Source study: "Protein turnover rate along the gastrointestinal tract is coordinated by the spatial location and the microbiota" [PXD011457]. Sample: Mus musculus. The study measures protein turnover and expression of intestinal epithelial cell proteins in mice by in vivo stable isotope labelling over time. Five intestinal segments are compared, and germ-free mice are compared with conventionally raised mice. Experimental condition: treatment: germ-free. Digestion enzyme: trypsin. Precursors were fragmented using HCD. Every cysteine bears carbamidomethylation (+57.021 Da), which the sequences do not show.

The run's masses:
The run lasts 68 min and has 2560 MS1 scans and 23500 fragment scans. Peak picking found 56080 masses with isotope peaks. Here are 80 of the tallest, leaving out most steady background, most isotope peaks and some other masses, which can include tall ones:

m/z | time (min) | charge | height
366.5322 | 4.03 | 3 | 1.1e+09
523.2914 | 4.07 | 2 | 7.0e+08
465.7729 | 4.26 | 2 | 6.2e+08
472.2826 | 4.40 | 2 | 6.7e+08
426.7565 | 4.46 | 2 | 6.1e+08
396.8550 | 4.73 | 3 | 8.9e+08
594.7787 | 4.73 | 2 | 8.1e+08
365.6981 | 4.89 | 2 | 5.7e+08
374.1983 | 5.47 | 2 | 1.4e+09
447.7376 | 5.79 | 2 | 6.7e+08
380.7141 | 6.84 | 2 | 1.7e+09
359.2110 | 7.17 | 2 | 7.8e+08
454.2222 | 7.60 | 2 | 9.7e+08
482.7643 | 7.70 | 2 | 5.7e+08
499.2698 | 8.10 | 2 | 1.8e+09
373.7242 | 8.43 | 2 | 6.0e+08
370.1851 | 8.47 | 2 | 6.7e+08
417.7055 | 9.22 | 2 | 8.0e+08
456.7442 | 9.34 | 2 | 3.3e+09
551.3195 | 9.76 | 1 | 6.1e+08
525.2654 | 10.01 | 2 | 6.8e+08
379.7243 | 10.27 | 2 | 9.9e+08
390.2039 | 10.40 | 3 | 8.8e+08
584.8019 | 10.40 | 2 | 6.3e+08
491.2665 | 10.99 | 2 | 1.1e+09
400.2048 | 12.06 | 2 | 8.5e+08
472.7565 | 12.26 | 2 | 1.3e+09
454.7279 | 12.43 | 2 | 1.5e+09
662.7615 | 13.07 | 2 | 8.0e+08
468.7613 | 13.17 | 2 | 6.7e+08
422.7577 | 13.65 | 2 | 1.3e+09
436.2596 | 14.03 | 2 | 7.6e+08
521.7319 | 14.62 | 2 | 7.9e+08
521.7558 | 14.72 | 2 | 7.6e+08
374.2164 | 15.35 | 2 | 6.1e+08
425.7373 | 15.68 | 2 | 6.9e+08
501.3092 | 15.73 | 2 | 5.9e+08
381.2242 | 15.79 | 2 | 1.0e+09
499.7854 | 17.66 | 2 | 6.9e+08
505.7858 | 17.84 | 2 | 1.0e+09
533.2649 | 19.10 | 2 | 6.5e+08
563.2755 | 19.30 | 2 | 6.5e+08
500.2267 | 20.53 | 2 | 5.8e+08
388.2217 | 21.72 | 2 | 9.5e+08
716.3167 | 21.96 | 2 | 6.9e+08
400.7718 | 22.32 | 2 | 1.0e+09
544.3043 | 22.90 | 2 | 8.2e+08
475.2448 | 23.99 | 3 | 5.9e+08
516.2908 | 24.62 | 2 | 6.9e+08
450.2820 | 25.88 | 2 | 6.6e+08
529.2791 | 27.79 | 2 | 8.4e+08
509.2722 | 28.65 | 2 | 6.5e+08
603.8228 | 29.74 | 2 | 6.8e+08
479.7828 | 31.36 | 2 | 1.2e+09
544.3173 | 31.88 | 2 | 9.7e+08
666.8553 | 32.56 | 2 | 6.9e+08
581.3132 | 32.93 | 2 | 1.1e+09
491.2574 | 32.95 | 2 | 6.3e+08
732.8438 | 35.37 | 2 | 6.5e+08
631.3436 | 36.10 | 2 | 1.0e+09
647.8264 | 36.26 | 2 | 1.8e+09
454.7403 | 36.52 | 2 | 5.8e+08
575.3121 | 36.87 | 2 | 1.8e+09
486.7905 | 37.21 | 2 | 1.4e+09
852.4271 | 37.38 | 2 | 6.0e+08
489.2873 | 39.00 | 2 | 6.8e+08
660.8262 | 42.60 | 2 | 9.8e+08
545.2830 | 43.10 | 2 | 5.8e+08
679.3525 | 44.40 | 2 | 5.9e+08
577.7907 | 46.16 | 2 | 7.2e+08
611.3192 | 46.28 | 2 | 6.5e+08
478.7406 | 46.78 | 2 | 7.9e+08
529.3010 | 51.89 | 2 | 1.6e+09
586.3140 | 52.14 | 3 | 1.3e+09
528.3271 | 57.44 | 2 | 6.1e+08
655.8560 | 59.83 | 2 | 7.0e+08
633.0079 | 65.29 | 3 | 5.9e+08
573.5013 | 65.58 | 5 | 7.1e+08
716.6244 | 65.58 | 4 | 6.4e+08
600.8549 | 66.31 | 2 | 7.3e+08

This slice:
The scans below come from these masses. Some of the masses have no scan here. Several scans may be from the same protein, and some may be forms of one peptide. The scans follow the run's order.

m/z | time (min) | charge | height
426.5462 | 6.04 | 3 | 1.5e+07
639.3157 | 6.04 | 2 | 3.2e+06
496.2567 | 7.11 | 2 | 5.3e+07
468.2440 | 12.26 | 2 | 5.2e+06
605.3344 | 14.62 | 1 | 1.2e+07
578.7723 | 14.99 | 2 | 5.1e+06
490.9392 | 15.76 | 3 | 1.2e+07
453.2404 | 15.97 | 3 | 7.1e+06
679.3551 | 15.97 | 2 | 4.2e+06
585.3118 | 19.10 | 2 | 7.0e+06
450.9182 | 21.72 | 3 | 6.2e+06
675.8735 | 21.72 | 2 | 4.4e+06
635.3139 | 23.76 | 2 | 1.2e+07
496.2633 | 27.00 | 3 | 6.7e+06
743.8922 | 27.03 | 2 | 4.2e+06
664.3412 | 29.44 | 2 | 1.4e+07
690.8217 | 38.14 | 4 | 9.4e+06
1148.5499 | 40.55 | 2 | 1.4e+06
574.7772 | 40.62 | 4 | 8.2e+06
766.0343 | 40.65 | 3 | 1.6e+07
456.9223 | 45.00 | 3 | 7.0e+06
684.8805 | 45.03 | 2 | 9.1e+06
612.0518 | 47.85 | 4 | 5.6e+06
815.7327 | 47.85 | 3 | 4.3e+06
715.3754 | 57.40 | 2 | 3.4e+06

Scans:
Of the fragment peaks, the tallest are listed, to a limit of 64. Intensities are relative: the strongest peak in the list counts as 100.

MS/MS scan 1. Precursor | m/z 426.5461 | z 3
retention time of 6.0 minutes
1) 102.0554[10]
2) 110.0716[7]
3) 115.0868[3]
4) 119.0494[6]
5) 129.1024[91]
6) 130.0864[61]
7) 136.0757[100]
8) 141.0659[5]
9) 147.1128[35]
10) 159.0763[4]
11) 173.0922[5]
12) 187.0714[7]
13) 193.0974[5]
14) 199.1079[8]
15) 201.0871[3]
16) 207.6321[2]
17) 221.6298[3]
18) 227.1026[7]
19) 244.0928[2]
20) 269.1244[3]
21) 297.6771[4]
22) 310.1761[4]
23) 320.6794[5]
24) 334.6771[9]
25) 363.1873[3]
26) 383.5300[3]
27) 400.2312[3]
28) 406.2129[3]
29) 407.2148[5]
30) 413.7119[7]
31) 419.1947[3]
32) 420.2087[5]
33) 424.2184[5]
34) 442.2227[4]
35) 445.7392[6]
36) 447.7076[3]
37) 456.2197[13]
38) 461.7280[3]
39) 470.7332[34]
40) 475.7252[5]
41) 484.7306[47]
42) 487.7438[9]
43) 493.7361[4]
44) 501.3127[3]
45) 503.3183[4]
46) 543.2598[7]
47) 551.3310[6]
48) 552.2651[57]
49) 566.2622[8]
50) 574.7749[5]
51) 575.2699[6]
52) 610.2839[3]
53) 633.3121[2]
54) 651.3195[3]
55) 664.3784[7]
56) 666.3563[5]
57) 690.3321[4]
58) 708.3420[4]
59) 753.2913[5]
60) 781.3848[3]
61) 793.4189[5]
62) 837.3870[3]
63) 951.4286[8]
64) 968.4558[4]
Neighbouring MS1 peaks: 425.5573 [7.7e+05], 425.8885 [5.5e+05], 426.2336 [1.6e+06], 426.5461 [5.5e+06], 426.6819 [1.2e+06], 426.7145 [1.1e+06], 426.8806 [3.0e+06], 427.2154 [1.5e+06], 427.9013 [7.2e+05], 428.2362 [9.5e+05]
Fragment matches:
102.0554  a1
129.1024  y1-H2O
130.0864  y1-NH3
136.0757  immonium Y
147.1128  y1
159.0763  int(EG-CO)
187.0714  int(EG)
199.1079  int(PE-CO)
221.6298  b3²⁺
227.1026  int(PE)
244.0928  int(GEG)
269.1244  b2-NH3
310.1761  y2
334.6771  b5²⁺
363.1873  b6²⁺
383.5300  y10³⁺
419.1947  b7-NH3²⁺
424.2184  y4
447.7076  b8-NH3²⁺
456.2197  b8²⁺
475.7252  b9-H2O²⁺
484.7306  b9²⁺
566.2622  b10²⁺
610.2839  y6
651.3195  b5-NH3
708.3420  b6-NH3
837.3870  b7-NH3
951.4286  b9-NH3
968.4558  b9
Possible identities:
1. ERRPEGEGGYK 0.99

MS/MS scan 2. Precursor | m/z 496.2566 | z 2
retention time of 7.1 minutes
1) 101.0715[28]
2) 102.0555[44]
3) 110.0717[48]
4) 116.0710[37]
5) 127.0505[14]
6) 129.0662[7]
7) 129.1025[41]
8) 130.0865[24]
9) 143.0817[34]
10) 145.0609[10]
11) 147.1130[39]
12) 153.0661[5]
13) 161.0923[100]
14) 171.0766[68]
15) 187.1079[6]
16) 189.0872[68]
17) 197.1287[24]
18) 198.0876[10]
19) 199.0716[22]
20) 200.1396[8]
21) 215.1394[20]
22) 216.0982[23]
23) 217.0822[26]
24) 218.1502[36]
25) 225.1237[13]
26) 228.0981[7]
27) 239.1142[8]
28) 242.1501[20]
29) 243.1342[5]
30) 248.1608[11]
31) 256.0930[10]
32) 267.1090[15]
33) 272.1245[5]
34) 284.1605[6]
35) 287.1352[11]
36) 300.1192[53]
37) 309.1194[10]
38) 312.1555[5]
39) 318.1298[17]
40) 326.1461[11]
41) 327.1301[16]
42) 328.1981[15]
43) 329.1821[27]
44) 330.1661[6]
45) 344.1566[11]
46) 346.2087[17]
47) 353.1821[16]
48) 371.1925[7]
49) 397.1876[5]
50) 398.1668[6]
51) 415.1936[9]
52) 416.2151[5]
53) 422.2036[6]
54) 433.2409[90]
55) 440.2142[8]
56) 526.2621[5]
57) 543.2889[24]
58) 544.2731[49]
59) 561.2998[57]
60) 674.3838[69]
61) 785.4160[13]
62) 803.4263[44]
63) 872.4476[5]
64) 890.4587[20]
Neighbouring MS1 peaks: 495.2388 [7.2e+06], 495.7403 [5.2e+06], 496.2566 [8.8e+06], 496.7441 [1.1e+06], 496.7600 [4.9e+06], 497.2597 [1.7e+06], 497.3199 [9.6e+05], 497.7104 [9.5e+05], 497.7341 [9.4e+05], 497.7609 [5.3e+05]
Fragment matches:
101.0715  immonium Q
102.0555  immonium E
129.1025  y1-H2O
130.0865  y1-NH3
147.1130  y1
161.0923  a2
171.0766  b2-H2O
189.0872  b2
198.0876  int(QS-H2O)
199.0716  int(SE-H2O)
200.1396  y2-H2O
215.1394  int(EI-CO)
216.0982  int(QS)
217.0822  int(SE)
218.1502  y2
225.1237  int(EI-H2O)
242.1501  int(IQ)
243.1342  int(EI)
287.1352  int(SQA)
300.1192  b3-H2O
312.1555  int(SEI-H2O)
318.1298  b3
326.1461  int(QSQ-H2O)
328.1981  y3-H2O
329.1821  y3-NH3
330.1661  int(SEI)
344.1566  int(QSQ)
346.2087  y3
353.1821  int(EIQ-H2O)
371.1925  int(EIQ)
415.1936  int(QSQA)
416.2151  y4-NH3
433.2409  y4
543.2889  y5-H2O
544.2731  y5-NH3
561.2998  y5
674.3838  y6
785.4160  y7-H2O
803.4263  y7
872.4476  y8-H2O
890.4587  y8
Possible identities:
1. TSEIQSQAK 0.99

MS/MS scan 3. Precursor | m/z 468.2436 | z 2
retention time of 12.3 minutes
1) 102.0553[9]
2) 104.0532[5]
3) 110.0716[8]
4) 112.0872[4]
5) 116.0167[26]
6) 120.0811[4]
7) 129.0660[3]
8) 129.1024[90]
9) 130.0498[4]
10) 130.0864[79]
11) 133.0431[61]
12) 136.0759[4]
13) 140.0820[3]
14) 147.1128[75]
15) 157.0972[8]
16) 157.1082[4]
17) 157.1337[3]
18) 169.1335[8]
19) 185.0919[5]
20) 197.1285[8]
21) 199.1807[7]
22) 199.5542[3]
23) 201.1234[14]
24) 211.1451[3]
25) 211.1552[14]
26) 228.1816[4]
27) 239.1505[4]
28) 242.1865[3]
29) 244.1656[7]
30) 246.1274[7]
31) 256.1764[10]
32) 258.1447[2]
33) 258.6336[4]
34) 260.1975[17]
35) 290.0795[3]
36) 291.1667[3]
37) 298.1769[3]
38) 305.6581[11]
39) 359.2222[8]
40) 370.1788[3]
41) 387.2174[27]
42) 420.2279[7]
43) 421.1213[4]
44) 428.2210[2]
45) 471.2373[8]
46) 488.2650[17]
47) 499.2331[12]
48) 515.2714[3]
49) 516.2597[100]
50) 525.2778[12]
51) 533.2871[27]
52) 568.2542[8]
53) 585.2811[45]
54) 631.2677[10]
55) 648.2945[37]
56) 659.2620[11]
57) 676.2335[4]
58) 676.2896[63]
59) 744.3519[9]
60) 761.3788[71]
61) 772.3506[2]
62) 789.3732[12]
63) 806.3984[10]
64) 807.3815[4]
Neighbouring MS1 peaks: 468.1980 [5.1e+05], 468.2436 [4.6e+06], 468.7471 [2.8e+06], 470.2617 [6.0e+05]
Fragment matches:
102.0553  immonium E
104.0532  immonium M
112.0872  immonium R-NH3
129.1024  y1-H2O
130.0864  y1-NH3
133.0431  immonium C(cam)
147.1128  y1
228.1816  a2
239.1505  b2-NH3
242.1865  y2-H2O
256.1764  b2
258.6336  b4²⁺
260.1975  y2
290.0795  int(EC)
359.2222  a3
387.2174  b3
420.2279  y3
421.1213  int(MEC)
488.2650  a4
499.2331  b4-NH3
516.2597  b4
648.2945  a5
659.2620  b5-NH3
676.2896  b5
761.3788  a6
772.3506  b6-NH3
789.3732  b6
Possible identities:
1. RVMECLK 0.98

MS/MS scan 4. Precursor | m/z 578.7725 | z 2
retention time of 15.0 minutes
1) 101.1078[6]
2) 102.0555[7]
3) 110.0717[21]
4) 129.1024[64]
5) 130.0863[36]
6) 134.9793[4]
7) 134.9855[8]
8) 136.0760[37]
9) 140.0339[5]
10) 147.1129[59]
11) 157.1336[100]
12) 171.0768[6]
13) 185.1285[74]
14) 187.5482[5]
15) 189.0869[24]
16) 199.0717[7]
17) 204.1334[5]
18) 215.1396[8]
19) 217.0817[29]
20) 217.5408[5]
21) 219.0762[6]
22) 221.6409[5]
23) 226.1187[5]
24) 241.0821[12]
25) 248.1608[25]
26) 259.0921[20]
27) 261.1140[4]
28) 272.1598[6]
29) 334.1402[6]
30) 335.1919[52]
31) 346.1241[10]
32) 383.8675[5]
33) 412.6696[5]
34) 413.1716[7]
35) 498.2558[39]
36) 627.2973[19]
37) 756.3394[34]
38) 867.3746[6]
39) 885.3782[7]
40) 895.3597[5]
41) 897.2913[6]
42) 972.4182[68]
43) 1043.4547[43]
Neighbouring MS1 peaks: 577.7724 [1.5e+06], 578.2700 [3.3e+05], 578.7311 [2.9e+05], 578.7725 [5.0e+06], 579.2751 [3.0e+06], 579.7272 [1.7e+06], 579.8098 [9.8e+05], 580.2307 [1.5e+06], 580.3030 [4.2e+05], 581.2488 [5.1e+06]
Fragment matches:
101.1078  immonium K
102.0555  immonium E
129.1024  y1-H2O
130.0863  y1-NH3
136.0760  immonium Y
147.1129  y1
157.1336  a2
171.0768  int(ST-H2O)
185.1285  b2
189.0869  int(ST)
199.0717  int(SE-H2O)
217.0817  int(SE)
241.0821  int(EE-H2O)
248.1608  y2
259.0921  int(EE)
272.1598  b3
335.1919  y3
346.1241  int(SEE)
498.2558  y4
627.2973  y5
756.3394  y6
867.3746  y7-H2O
885.3782  y7
972.4182  y8
1043.4547  y9
Possible identities:
1. IASEEEYSTK 0.99

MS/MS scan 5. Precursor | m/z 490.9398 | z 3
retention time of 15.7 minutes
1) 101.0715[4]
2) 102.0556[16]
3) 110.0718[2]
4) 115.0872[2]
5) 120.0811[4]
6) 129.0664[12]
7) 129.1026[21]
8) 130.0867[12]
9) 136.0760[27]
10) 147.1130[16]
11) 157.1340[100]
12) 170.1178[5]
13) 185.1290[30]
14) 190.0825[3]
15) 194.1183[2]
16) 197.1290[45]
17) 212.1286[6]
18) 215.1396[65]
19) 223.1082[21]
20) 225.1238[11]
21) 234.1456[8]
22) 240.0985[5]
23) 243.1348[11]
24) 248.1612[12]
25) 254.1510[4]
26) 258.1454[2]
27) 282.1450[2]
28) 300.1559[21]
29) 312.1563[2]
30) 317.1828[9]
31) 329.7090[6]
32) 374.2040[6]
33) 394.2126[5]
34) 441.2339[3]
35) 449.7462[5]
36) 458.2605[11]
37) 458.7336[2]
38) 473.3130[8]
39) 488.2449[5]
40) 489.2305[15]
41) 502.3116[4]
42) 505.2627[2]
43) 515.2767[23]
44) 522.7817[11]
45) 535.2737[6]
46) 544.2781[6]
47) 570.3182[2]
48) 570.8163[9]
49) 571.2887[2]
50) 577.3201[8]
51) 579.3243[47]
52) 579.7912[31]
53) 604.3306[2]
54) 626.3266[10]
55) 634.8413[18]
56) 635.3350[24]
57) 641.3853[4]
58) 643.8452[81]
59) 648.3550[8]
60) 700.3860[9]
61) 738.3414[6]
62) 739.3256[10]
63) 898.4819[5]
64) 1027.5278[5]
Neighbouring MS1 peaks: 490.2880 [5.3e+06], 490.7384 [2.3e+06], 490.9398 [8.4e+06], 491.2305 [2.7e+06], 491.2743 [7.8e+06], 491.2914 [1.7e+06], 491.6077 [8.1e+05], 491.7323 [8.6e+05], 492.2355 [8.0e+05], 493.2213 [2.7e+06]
Fragment matches:
101.0715  immonium Q
102.0556  immonium E
129.1026  y1-H2O
130.0867  y1-NH3
147.1130  y1
157.1340  a2
185.1290  b2
215.1396  int(LE-CO)
225.1238  int(LE-H2O)
243.1348  int(LE)
329.7090  y5²⁺
449.7462  y7-NH3²⁺
458.2605  y7²⁺
502.3116  y4
522.7817  y8²⁺
570.3182  y9-H2O²⁺
570.8163  y9-NH3²⁺
579.3243  y9²⁺
634.8413  y10-H2O²⁺
635.3350  y10-NH3²⁺
641.3853  y5-NH3
643.8452  y10²⁺
700.3860  y11²⁺
898.4819  y7-NH3
1027.5278  y8-NH3
Possible identities:
1. ALELEQERQRAK 0.99

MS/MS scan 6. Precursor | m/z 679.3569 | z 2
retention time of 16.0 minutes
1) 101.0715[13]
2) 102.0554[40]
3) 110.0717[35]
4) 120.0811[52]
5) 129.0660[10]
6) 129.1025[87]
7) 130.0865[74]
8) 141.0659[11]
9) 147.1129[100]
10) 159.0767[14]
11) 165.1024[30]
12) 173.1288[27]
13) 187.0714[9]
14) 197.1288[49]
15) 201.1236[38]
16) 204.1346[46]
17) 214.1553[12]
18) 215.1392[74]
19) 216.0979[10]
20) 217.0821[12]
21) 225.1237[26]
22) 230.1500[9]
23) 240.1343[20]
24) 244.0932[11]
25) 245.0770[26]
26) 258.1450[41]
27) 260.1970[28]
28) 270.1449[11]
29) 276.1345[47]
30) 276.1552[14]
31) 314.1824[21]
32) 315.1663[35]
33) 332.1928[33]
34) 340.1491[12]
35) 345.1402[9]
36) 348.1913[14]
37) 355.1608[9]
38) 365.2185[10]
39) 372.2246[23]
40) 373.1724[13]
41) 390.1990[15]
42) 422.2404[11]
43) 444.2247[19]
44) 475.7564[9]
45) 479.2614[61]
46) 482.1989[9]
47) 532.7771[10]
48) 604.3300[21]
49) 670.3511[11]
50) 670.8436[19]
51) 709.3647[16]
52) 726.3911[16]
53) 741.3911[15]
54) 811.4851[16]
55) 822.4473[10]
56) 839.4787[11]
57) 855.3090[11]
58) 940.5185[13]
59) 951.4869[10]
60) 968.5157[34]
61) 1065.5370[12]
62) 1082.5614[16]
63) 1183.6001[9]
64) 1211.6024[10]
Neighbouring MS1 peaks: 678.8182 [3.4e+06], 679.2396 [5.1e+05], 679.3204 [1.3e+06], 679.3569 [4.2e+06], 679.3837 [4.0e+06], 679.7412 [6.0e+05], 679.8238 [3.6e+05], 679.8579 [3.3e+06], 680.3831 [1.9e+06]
Fragment matches:
101.0715  a1
102.0554  immonium E
129.1025  y1-H2O
130.0865  y1-NH3
147.1129  y1
214.1553  a2
225.1237  b2-NH3
258.1450  y2-H2O
276.1552  y2
373.1724  y3-NH3
390.1990  y3
475.7564  b8-H2O²⁺
532.7771  b9-H2O²⁺
670.3511  precursor-H2O²⁺
670.8436  precursor-NH3²⁺
709.3647  b6-NH3
726.3911  b6
811.4851  a7
822.4473  b7-NH3
839.4787  b7
940.5185  a8
951.4869  b8-NH3
968.5157  b8
1065.5370  b9-NH3
1082.5614  b9
1183.6001  a10
1211.6024  b10
Possible identities:
1. QLERAQLENEK 0.99

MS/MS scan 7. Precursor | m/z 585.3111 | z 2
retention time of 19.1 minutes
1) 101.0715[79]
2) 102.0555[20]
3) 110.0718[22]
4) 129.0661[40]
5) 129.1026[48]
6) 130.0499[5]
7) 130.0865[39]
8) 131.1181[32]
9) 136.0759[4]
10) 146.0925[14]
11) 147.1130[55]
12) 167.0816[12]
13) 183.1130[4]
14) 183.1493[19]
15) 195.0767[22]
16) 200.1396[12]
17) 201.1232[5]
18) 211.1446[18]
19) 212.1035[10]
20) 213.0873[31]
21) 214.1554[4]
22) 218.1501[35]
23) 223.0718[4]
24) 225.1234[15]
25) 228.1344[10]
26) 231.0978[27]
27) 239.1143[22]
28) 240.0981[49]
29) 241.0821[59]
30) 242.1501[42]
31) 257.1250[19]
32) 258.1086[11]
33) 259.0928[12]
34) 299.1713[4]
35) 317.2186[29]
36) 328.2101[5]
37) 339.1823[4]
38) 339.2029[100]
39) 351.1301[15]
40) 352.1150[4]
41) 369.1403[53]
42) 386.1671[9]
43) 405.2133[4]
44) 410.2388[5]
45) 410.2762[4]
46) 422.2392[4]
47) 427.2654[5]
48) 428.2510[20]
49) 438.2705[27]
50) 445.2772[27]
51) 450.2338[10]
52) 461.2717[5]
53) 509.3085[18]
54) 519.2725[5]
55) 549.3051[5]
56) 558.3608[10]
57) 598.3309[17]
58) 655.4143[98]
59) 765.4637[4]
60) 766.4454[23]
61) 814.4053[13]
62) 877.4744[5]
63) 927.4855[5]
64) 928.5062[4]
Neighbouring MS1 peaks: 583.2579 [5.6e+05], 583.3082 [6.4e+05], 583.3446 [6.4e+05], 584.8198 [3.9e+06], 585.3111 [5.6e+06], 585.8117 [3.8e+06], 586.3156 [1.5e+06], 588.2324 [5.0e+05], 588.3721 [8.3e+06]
Fragment matches:
101.0715  immonium Q
102.0555  a1
129.1026  y1-H2O
130.0865  y1-NH3
147.1130  y1
200.1396  y2-H2O
201.1232  y2-NH3
218.1501  y2
231.0978  a2
241.0821  b2-H2O
259.0928  b2
299.1713  int(QVA)
317.2186  y3
328.2101  y6²⁺
339.2029  int(QPL)
369.1403  b3-H2O
386.1671  int(EQQ)
427.2654  y4-H2O
428.2510  y4-NH3
438.2705  int(PLQV)
445.2772  y4
509.3085  int(PLQVA)
558.3608  y5
655.4143  y6
766.4454  y7-NH3
Possible identities:
1. EEQQPLQVAK 0.99

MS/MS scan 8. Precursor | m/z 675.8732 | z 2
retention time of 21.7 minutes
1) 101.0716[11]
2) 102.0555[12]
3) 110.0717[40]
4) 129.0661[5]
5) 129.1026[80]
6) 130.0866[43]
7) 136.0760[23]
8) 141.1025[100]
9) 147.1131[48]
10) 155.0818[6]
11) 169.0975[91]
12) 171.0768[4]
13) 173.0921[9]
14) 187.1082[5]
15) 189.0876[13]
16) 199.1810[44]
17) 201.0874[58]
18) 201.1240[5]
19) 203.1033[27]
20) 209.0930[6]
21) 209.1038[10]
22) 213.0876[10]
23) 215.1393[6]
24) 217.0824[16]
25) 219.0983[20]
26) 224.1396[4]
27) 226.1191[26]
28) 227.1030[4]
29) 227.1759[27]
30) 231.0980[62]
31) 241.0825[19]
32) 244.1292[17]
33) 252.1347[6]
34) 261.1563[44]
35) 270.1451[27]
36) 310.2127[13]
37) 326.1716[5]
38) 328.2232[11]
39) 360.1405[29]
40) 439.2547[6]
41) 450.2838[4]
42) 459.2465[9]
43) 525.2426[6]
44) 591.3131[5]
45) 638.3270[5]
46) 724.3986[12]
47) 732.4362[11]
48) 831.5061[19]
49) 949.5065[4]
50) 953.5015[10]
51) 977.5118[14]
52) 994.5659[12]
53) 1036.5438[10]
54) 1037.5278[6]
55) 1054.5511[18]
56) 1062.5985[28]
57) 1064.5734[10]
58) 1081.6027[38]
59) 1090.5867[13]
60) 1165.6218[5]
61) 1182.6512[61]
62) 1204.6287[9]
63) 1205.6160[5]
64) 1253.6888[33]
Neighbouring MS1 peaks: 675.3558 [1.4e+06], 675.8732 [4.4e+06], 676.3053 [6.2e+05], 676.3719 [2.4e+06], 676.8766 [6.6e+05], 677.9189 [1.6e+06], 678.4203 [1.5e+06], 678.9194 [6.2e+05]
Fragment matches:
129.1026  y1-H2O
130.0866  y1-NH3
136.0760  immonium Y
141.1025  a2
147.1131  y1
155.0818  int(AT-H2O)
169.0975  b2
171.0768  int(TS-H2O)
173.0921  int(AT)
189.0876  int(TS)
203.1033  int(TT)
215.1393  int(TI)
244.1292  y2-NH3
252.1347  b3-H2O
261.1563  y2
270.1451  b3
732.4362  y6
831.5061  y7
949.5065  a9
977.5118  b9
994.5659  y8
1062.5985  a10
1064.5734  y9-NH3
1081.6027  y9
1090.5867  b10
1165.6218  y10-NH3
1182.6512  y10
1204.6287  b11
1253.6888  y11
Possible identities:
1. PATSYVRTTINK 0.99

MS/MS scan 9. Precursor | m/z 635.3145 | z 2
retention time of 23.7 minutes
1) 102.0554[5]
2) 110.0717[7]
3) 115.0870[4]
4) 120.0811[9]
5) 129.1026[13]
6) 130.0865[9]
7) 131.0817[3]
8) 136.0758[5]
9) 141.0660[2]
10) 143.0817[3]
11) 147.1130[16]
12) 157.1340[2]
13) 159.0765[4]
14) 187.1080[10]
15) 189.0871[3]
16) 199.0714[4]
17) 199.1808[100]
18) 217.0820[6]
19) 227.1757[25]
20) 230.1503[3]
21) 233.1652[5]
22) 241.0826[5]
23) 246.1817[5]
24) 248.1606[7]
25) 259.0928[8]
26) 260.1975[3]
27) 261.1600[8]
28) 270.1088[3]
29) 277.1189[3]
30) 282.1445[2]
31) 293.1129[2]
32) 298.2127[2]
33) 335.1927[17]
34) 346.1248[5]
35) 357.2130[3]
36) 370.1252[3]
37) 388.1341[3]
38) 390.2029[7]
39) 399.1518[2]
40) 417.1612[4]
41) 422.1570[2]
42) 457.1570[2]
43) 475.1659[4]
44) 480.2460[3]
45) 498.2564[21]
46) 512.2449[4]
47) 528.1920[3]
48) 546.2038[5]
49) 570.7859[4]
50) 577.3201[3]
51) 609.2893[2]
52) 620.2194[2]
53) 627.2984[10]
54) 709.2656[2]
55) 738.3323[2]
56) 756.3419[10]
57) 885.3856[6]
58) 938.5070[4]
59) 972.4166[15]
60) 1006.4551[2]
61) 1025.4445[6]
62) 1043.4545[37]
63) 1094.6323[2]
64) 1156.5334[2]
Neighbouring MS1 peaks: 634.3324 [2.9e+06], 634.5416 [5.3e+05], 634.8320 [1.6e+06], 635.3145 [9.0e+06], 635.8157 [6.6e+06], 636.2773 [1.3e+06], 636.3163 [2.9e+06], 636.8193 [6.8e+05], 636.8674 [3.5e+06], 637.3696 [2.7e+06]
Relative to scan 4, the neutral mass is about 113.08 Da heavier. The peaks in common include that scan's y2, y3, y4, y5, y6, y7, y8 and y9. Moved by the same mass: that scan's b2 to 298.2127 (b3 here).
Fragment matches:
102.0554  immonium E
129.1026  y1-H2O
130.0865  y1-NH3
131.0817  int(AS-CO)
136.0758  immonium Y
141.0660  int(AS-H2O)
147.1130  y1
159.0765  int(AS)
189.0871  int(ST)
199.0714  int(SE-H2O)
199.1808  a2
217.0820  int(SE)
227.1757  b2
230.1503  y2-H2O
241.0826  int(EE-H2O)
248.1606  y2
259.0928  int(EE)
293.1129  int(EY)
298.2127  b3
335.1927  y3
346.1248  int(SEE)
370.1252  int(EEE-H2O)
388.1341  int(EEE)
417.1612  int(ASEE)
422.1570  int(EEY)
475.1659  int(SEEE)
480.2460  y4-H2O
498.2564  y4
609.2893  y5-H2O
627.2984  y5
738.3323  y6-H2O
756.3419  y6
885.3856  y7
972.4166  y8
1025.4445  y9-H2O
1043.4545  y9
1156.5334  y10
Possible identities:
1. LIASEEEYSTK 0.99

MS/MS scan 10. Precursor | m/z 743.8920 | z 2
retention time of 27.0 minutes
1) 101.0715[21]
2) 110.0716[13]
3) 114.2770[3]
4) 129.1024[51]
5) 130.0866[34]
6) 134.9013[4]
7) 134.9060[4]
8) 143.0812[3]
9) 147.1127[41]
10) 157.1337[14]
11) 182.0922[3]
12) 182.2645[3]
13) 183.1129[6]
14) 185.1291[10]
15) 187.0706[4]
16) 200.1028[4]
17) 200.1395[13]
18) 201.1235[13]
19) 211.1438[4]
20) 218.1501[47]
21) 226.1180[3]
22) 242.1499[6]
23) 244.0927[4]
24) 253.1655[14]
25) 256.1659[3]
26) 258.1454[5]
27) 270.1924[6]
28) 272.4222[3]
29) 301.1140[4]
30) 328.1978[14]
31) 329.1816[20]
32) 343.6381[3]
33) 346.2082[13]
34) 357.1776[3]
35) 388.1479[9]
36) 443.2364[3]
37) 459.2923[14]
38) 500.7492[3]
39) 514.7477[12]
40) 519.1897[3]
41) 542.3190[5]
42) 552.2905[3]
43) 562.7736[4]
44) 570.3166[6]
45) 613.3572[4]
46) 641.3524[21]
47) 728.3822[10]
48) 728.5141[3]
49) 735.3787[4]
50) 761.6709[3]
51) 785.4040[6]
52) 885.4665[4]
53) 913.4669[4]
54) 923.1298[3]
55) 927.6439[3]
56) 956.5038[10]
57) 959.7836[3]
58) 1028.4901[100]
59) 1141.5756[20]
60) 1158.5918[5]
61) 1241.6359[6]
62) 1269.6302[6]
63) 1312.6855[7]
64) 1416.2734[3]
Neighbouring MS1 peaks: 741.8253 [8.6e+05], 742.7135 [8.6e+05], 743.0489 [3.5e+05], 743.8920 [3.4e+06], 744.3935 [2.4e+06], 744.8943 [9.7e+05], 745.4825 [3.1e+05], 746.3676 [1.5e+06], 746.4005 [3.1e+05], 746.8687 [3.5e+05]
Fragment matches:
101.0715  immonium Q
129.1024  y1-H2O
130.0866  y1-NH3
147.1127  y1
200.1028  int(QA)
200.1395  y2-H2O
201.1235  y2-NH3
218.1501  y2
242.1499  int(LQ)
244.0927  int(QD)
253.1655  b2-NH3
270.1924  b2
301.1140  int(GQD)
328.1978  y3-H2O
329.1816  y3-NH3
346.2082  y3
357.1776  int(QDL)
388.1479  int(SGQD)
459.2923  y4
514.7477  b9²⁺
542.3190  a4
562.7736  b10-NH3²⁺
570.3166  b4
613.3572  a5
641.3524  b5
728.3822  b6
735.3787  precursor-NH3²⁺
785.4040  b7
885.4665  a8
913.4669  b8
1028.4901  b9
1141.5756  b10
1241.6359  a11
1269.6302  b11
Possible identities:
1. LRNWASGQDLQAK 0.99

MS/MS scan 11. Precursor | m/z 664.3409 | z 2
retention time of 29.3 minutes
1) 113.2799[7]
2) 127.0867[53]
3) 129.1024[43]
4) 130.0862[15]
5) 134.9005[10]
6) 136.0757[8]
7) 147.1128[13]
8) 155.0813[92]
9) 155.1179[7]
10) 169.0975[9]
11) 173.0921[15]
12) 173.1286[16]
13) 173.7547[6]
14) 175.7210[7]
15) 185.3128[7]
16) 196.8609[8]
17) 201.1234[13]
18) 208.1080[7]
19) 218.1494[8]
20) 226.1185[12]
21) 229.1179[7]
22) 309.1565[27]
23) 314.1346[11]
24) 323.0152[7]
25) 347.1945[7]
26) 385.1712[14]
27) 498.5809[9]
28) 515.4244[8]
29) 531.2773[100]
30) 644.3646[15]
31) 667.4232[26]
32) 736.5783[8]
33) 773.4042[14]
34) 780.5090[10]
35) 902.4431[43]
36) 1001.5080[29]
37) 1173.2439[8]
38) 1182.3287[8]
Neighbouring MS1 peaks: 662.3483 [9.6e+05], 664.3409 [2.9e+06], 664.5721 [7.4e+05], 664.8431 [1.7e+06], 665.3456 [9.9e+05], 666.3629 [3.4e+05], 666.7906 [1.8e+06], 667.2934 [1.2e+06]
Fragment matches:
127.0867  a2
129.1024  y1-H2O
130.0862  y1-NH3
147.1128  y1
155.0813  b2
169.0975  int(PA)
173.0921  int(AT)
201.1234  y2-NH3
208.1080  b3-H2O
218.1494  y2
226.1185  b3
229.1179  int(VE)
309.1565  b4-H2O
314.1346  int(PSE)
347.1945  y3
385.1712  int(PSEA)
531.2773  y5
644.3646  y6
773.4042  y7
902.4431  y8
1001.5080  y9
Possible identities:
1. GPATVEELPSEAK 0.99

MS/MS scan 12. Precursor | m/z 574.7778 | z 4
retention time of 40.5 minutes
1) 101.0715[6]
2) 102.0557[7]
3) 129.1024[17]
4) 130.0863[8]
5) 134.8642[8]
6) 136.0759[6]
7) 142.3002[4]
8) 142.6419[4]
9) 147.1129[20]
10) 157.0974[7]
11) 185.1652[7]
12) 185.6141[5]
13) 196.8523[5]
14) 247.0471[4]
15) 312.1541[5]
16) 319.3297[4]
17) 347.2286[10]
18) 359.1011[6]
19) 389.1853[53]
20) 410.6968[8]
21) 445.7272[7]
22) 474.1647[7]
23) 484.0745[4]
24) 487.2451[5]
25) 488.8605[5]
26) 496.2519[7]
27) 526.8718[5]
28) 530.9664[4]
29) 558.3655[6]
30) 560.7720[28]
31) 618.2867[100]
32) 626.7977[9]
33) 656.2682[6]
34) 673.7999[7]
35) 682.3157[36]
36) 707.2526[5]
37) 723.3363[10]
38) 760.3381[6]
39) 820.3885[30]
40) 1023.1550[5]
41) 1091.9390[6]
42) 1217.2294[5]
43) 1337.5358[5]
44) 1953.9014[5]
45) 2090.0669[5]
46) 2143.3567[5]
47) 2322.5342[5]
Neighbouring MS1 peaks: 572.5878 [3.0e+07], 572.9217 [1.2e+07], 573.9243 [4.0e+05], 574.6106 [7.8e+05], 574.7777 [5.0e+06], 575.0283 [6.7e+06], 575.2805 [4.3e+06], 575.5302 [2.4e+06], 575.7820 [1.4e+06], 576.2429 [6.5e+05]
Fragment matches:
101.0715  immonium Q
102.0557  immonium E
129.1024  y1-H2O
130.0863  y1-NH3
136.0759  immonium Y
147.1129  y1
347.2286  y3
389.1853  b6²⁺
410.6968  y7²⁺
445.7272  b7²⁺
474.1647  int(PSCE)
487.2451  b8-H2O²⁺
496.2519  b8²⁺
560.7720  b9²⁺
618.2867  b10²⁺
673.7999  b11-NH3²⁺
682.3157  b11²⁺
723.3363  y6
760.3381  b6-NH3
820.3885  y7
Possible identities:
1. DRRYADLTEDQLPSCESLK 0.99

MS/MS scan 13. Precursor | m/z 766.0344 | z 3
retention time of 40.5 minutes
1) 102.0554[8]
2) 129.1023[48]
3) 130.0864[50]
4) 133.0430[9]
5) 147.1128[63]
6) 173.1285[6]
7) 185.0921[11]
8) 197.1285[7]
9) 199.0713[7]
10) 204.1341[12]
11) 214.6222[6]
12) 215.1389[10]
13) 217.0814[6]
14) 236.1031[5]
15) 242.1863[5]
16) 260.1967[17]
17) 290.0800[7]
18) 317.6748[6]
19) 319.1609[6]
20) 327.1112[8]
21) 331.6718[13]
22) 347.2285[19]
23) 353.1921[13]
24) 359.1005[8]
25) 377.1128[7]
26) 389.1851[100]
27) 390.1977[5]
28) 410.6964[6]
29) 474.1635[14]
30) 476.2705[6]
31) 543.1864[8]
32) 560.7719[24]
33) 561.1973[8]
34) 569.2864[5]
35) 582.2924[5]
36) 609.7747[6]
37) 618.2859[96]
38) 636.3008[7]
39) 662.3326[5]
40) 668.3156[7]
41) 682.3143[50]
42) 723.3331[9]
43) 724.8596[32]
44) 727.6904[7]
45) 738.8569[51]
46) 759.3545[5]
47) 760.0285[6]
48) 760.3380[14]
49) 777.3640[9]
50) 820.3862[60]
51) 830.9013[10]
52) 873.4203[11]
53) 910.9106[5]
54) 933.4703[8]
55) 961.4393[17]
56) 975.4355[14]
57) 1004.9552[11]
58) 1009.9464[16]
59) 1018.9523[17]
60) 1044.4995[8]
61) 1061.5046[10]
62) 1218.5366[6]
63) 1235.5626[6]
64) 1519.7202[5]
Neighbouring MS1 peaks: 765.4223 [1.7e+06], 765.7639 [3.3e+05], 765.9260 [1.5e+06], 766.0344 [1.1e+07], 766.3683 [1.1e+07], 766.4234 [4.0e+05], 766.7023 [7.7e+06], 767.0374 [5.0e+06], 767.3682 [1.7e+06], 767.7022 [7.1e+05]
Same neutral mass as scan 12, in a different charge state and at about the same time. The peaks in common include that scan's b9²⁺, b10²⁺, b11²⁺, y1, y3, y6, y7 and y7²⁺.
Fragment matches:
102.0554  immonium E
129.1023  y1-H2O
130.0864  y1-NH3
133.0430  immonium C(cam)
147.1128  y1
185.0921  int(PS)
197.1285  int(LT-H2O)
199.0713  int(ES-H2O)
214.6222  b3²⁺
215.1389  int(LT)
217.0814  int(ES)
242.1863  y2-H2O
260.1967  y2
290.0800  int(CE)
331.6718  b5²⁺
347.2285  y3
359.1005  int(SCE-H2O)
377.1128  int(SCE)
389.1851  b6²⁺
410.6964  y7²⁺
474.1635  int(PSCE)
476.2705  y4
560.7719  b9²⁺
561.1973  int(PSCES)
609.7747  b10-NH3²⁺
618.2859  b10²⁺
636.3008  y5
662.3326  b5
682.3143  b11²⁺
723.3331  y6
727.6904  y18³⁺
738.8569  b12²⁺
759.3545  b6-H2O
760.0285  precursor-H2O³⁺
760.3380  b6-NH3
777.3640  b6
820.3862  y7
830.9013  b14²⁺
873.4203  b7-NH3
910.9106  b15²⁺
933.4703  y8
975.4355  b16²⁺
1009.9464  b17-H2O²⁺
1018.9523  b17²⁺
1044.4995  y9-NH3
1218.5366  b10-NH3
1235.5626  b10
1519.7202  y13
Possible identities:
1. DRRYADLTEDQLPSCESLK 0.99

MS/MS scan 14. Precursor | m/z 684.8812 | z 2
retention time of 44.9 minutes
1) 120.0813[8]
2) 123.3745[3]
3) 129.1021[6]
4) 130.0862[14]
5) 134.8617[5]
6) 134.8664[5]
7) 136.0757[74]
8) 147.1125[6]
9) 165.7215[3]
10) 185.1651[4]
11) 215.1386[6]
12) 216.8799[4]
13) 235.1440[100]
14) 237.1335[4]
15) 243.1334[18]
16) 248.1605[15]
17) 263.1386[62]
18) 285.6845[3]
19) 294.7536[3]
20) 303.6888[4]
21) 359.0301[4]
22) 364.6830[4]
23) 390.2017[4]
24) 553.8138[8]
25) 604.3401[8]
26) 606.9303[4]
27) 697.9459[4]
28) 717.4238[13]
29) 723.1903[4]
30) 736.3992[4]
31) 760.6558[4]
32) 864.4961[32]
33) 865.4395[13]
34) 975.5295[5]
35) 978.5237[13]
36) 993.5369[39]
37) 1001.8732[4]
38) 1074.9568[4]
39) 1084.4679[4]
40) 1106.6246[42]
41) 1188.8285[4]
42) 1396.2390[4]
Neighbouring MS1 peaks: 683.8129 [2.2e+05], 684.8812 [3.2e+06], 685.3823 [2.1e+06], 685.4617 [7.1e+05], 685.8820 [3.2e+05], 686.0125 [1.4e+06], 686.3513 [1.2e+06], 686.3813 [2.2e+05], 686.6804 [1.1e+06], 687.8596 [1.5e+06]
Fragment matches:
120.0813  immonium F
129.1021  y1-H2O
130.0862  y1-NH3
136.0757  immonium Y
147.1125  y1
215.1386  int(IE-CO)
235.1440  a2
243.1334  int(IE)
248.1605  y2
263.1386  b2
390.2017  int(IEF)
553.8138  y9²⁺
604.3401  y5
717.4238  y6
864.4961  y7
975.5295  b8-NH3
993.5369  y8
1106.6246  y9
Possible identities:
1. YVIEFIARETK 0.99

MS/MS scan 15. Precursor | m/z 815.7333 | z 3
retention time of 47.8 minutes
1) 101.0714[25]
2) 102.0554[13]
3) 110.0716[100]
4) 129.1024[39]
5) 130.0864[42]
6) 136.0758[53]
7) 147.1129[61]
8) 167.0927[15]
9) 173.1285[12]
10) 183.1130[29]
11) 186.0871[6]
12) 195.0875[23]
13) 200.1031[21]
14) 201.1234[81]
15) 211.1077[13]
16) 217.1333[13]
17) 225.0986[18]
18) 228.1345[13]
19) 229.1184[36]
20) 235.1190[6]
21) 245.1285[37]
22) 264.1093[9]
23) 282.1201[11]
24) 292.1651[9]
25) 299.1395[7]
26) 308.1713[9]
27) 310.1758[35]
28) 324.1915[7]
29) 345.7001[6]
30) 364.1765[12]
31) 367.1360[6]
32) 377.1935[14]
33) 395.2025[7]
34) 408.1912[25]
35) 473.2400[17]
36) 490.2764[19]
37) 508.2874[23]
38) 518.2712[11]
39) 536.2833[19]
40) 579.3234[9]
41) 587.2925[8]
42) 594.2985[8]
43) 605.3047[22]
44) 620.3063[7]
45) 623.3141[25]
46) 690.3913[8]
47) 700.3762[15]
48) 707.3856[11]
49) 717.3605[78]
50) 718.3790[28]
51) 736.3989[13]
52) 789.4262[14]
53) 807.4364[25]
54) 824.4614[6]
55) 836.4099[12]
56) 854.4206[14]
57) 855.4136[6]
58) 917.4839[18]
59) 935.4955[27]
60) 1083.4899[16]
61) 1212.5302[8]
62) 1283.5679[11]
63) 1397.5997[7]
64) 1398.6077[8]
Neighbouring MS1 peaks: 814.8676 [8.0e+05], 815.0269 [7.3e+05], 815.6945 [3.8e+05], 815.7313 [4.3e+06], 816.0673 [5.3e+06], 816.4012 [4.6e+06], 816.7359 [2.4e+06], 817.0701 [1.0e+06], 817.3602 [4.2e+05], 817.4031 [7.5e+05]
Fragment matches:
101.0714  immonium Q
102.0554  a1
110.0716  immonium H
129.1024  y1-H2O
130.0864  y1-NH3
136.0758  immonium Y
147.1129  y1
167.0927  int(GH-CO)
186.0871  int(NA)
195.0875  int(GH)
200.1031  int(AQ)
201.1234  a2
211.1077  b2-H2O
217.1333  int(PF-CO)
225.0986  int(HS)
228.1345  int(LN)
229.1184  b2
235.1190  int(HP)
245.1285  int(PF)
264.1093  int(GHS-H2O)
282.1201  int(GHS)
292.1651  y2-H2O
308.1713  int(LGH)
310.1758  y2
324.1915  b3-H2O
367.1360  int(NDH)
395.2025  int(LGHS)
408.1912  int(PFY)
473.2400  y3
508.2874  a5
518.2712  b5-H2O
536.2833  b5
605.3047  b6-H2O
620.3063  y4
623.3141  b6
717.3605  y5
736.3989  b7
789.4262  b8-H2O
807.4364  b8
854.4206  y6
917.4839  b9-H2O
935.4955  b9
1083.4899  y8
1212.5302  y9
1283.5679  y10
Possible identities:
1. EVLGHSIAQLNAENDHPFYYK 0.99

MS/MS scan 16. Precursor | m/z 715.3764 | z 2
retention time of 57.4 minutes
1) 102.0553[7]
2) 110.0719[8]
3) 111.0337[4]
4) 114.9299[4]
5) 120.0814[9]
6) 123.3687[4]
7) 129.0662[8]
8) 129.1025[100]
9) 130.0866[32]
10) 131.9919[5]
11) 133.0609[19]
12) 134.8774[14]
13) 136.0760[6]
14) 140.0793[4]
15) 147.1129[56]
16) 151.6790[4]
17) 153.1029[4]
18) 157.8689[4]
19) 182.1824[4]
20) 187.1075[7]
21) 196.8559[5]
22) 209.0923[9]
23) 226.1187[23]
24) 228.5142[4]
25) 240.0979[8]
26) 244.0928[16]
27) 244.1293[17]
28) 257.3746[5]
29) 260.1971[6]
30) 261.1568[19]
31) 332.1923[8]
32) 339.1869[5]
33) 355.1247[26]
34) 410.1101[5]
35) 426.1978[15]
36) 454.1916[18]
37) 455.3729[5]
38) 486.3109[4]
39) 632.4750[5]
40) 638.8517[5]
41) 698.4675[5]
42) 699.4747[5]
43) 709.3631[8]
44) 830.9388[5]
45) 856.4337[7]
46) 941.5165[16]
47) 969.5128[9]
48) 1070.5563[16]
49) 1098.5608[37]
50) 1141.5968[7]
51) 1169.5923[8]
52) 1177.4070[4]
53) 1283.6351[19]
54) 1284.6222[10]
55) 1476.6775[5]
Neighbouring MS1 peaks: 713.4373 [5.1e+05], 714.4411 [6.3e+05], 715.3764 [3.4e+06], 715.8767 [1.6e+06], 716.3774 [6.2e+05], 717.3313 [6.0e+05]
Fragment matches:
102.0553  immonium E
120.0814  immonium F
129.1025  y1-H2O
130.0866  y1-NH3
147.1129  y1
240.0979  b2
244.0928  int(QD)
244.1293  y2-NH3
261.1568  y2
332.1923  y3
355.1247  b3
426.1978  a4
454.1916  b4
709.3631  b6
856.4337  b7
941.5165  a8
969.5128  b8
1070.5563  a9
1098.5608  b9
1141.5968  a10
1169.5923  b10
1283.6351  b11
Possible identities:
1. [-17.0265]-QQDVVRFLEANK 0.99

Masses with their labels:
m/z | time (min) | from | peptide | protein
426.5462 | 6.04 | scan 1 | ERRPEGEGGYK | Cdhr5
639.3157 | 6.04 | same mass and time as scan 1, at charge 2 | ERRPEGEGGYK | Cdhr5
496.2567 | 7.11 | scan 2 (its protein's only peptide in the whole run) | TSEIQSQAK | Apoa2 (rests on one peptide)
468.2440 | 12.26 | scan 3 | RVMECLK | Vps35
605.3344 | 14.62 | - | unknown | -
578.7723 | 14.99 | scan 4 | IASEEEYSTK | Tpm2
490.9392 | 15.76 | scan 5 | ALELEQERQRAK | Rdx
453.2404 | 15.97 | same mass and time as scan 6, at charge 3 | QLERAQLENEK | Rdx
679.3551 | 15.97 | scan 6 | QLERAQLENEK | Rdx
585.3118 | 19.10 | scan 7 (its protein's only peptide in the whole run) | EEQQPLQVAK | Synpo2 (rests on one peptide)
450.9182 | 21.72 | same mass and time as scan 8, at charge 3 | PATSYVRTTINK | Rpl28
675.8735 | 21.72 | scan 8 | PATSYVRTTINK | Rpl28
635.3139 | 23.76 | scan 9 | LIASEEEYSTK | Tpm2
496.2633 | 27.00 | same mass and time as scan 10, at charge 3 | LRNWASGQDLQAK | Ndufa7
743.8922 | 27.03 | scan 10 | LRNWASGQDLQAK | Ndufa7
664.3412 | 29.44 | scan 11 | GPATVEELPSEAK | Gipc2
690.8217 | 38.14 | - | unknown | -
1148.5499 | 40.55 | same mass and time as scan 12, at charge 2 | DRRYADLTEDQLPSCESLK | Pgam1
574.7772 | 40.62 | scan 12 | DRRYADLTEDQLPSCESLK | Pgam1
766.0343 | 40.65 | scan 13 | DRRYADLTEDQLPSCESLK | Pgam1
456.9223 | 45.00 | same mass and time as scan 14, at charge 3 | YVIEFIARETK | Kng1
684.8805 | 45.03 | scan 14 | YVIEFIARETK | Kng1
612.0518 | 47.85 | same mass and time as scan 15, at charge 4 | EVLGHSIAQLNAENDHPFYYK | Kng1
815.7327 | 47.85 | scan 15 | EVLGHSIAQLNAENDHPFYYK | Kng1
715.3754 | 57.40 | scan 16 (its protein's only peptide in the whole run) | [-17.0265]-QQDVVRFLEANK | Sh3bgrl2 (rests on one peptide)

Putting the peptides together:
- Scans 4 and 9: 2 peptides of Isoform 2 of Tropomyosin beta chain (Tpm2, P58774-2). These scans cover residues 207-217 of its 284 residues.
- Scans 5 and 6: 2 peptides of Radixin (Rdx, P26043). These scans cover residues 317-327 and 372-383 of its 583 residues.
- Scans 14 and 15: 2 peptides of Kininogen-1 (Kng1, O08677). These scans cover residues 279-299 and 316-326 of its 661 residues.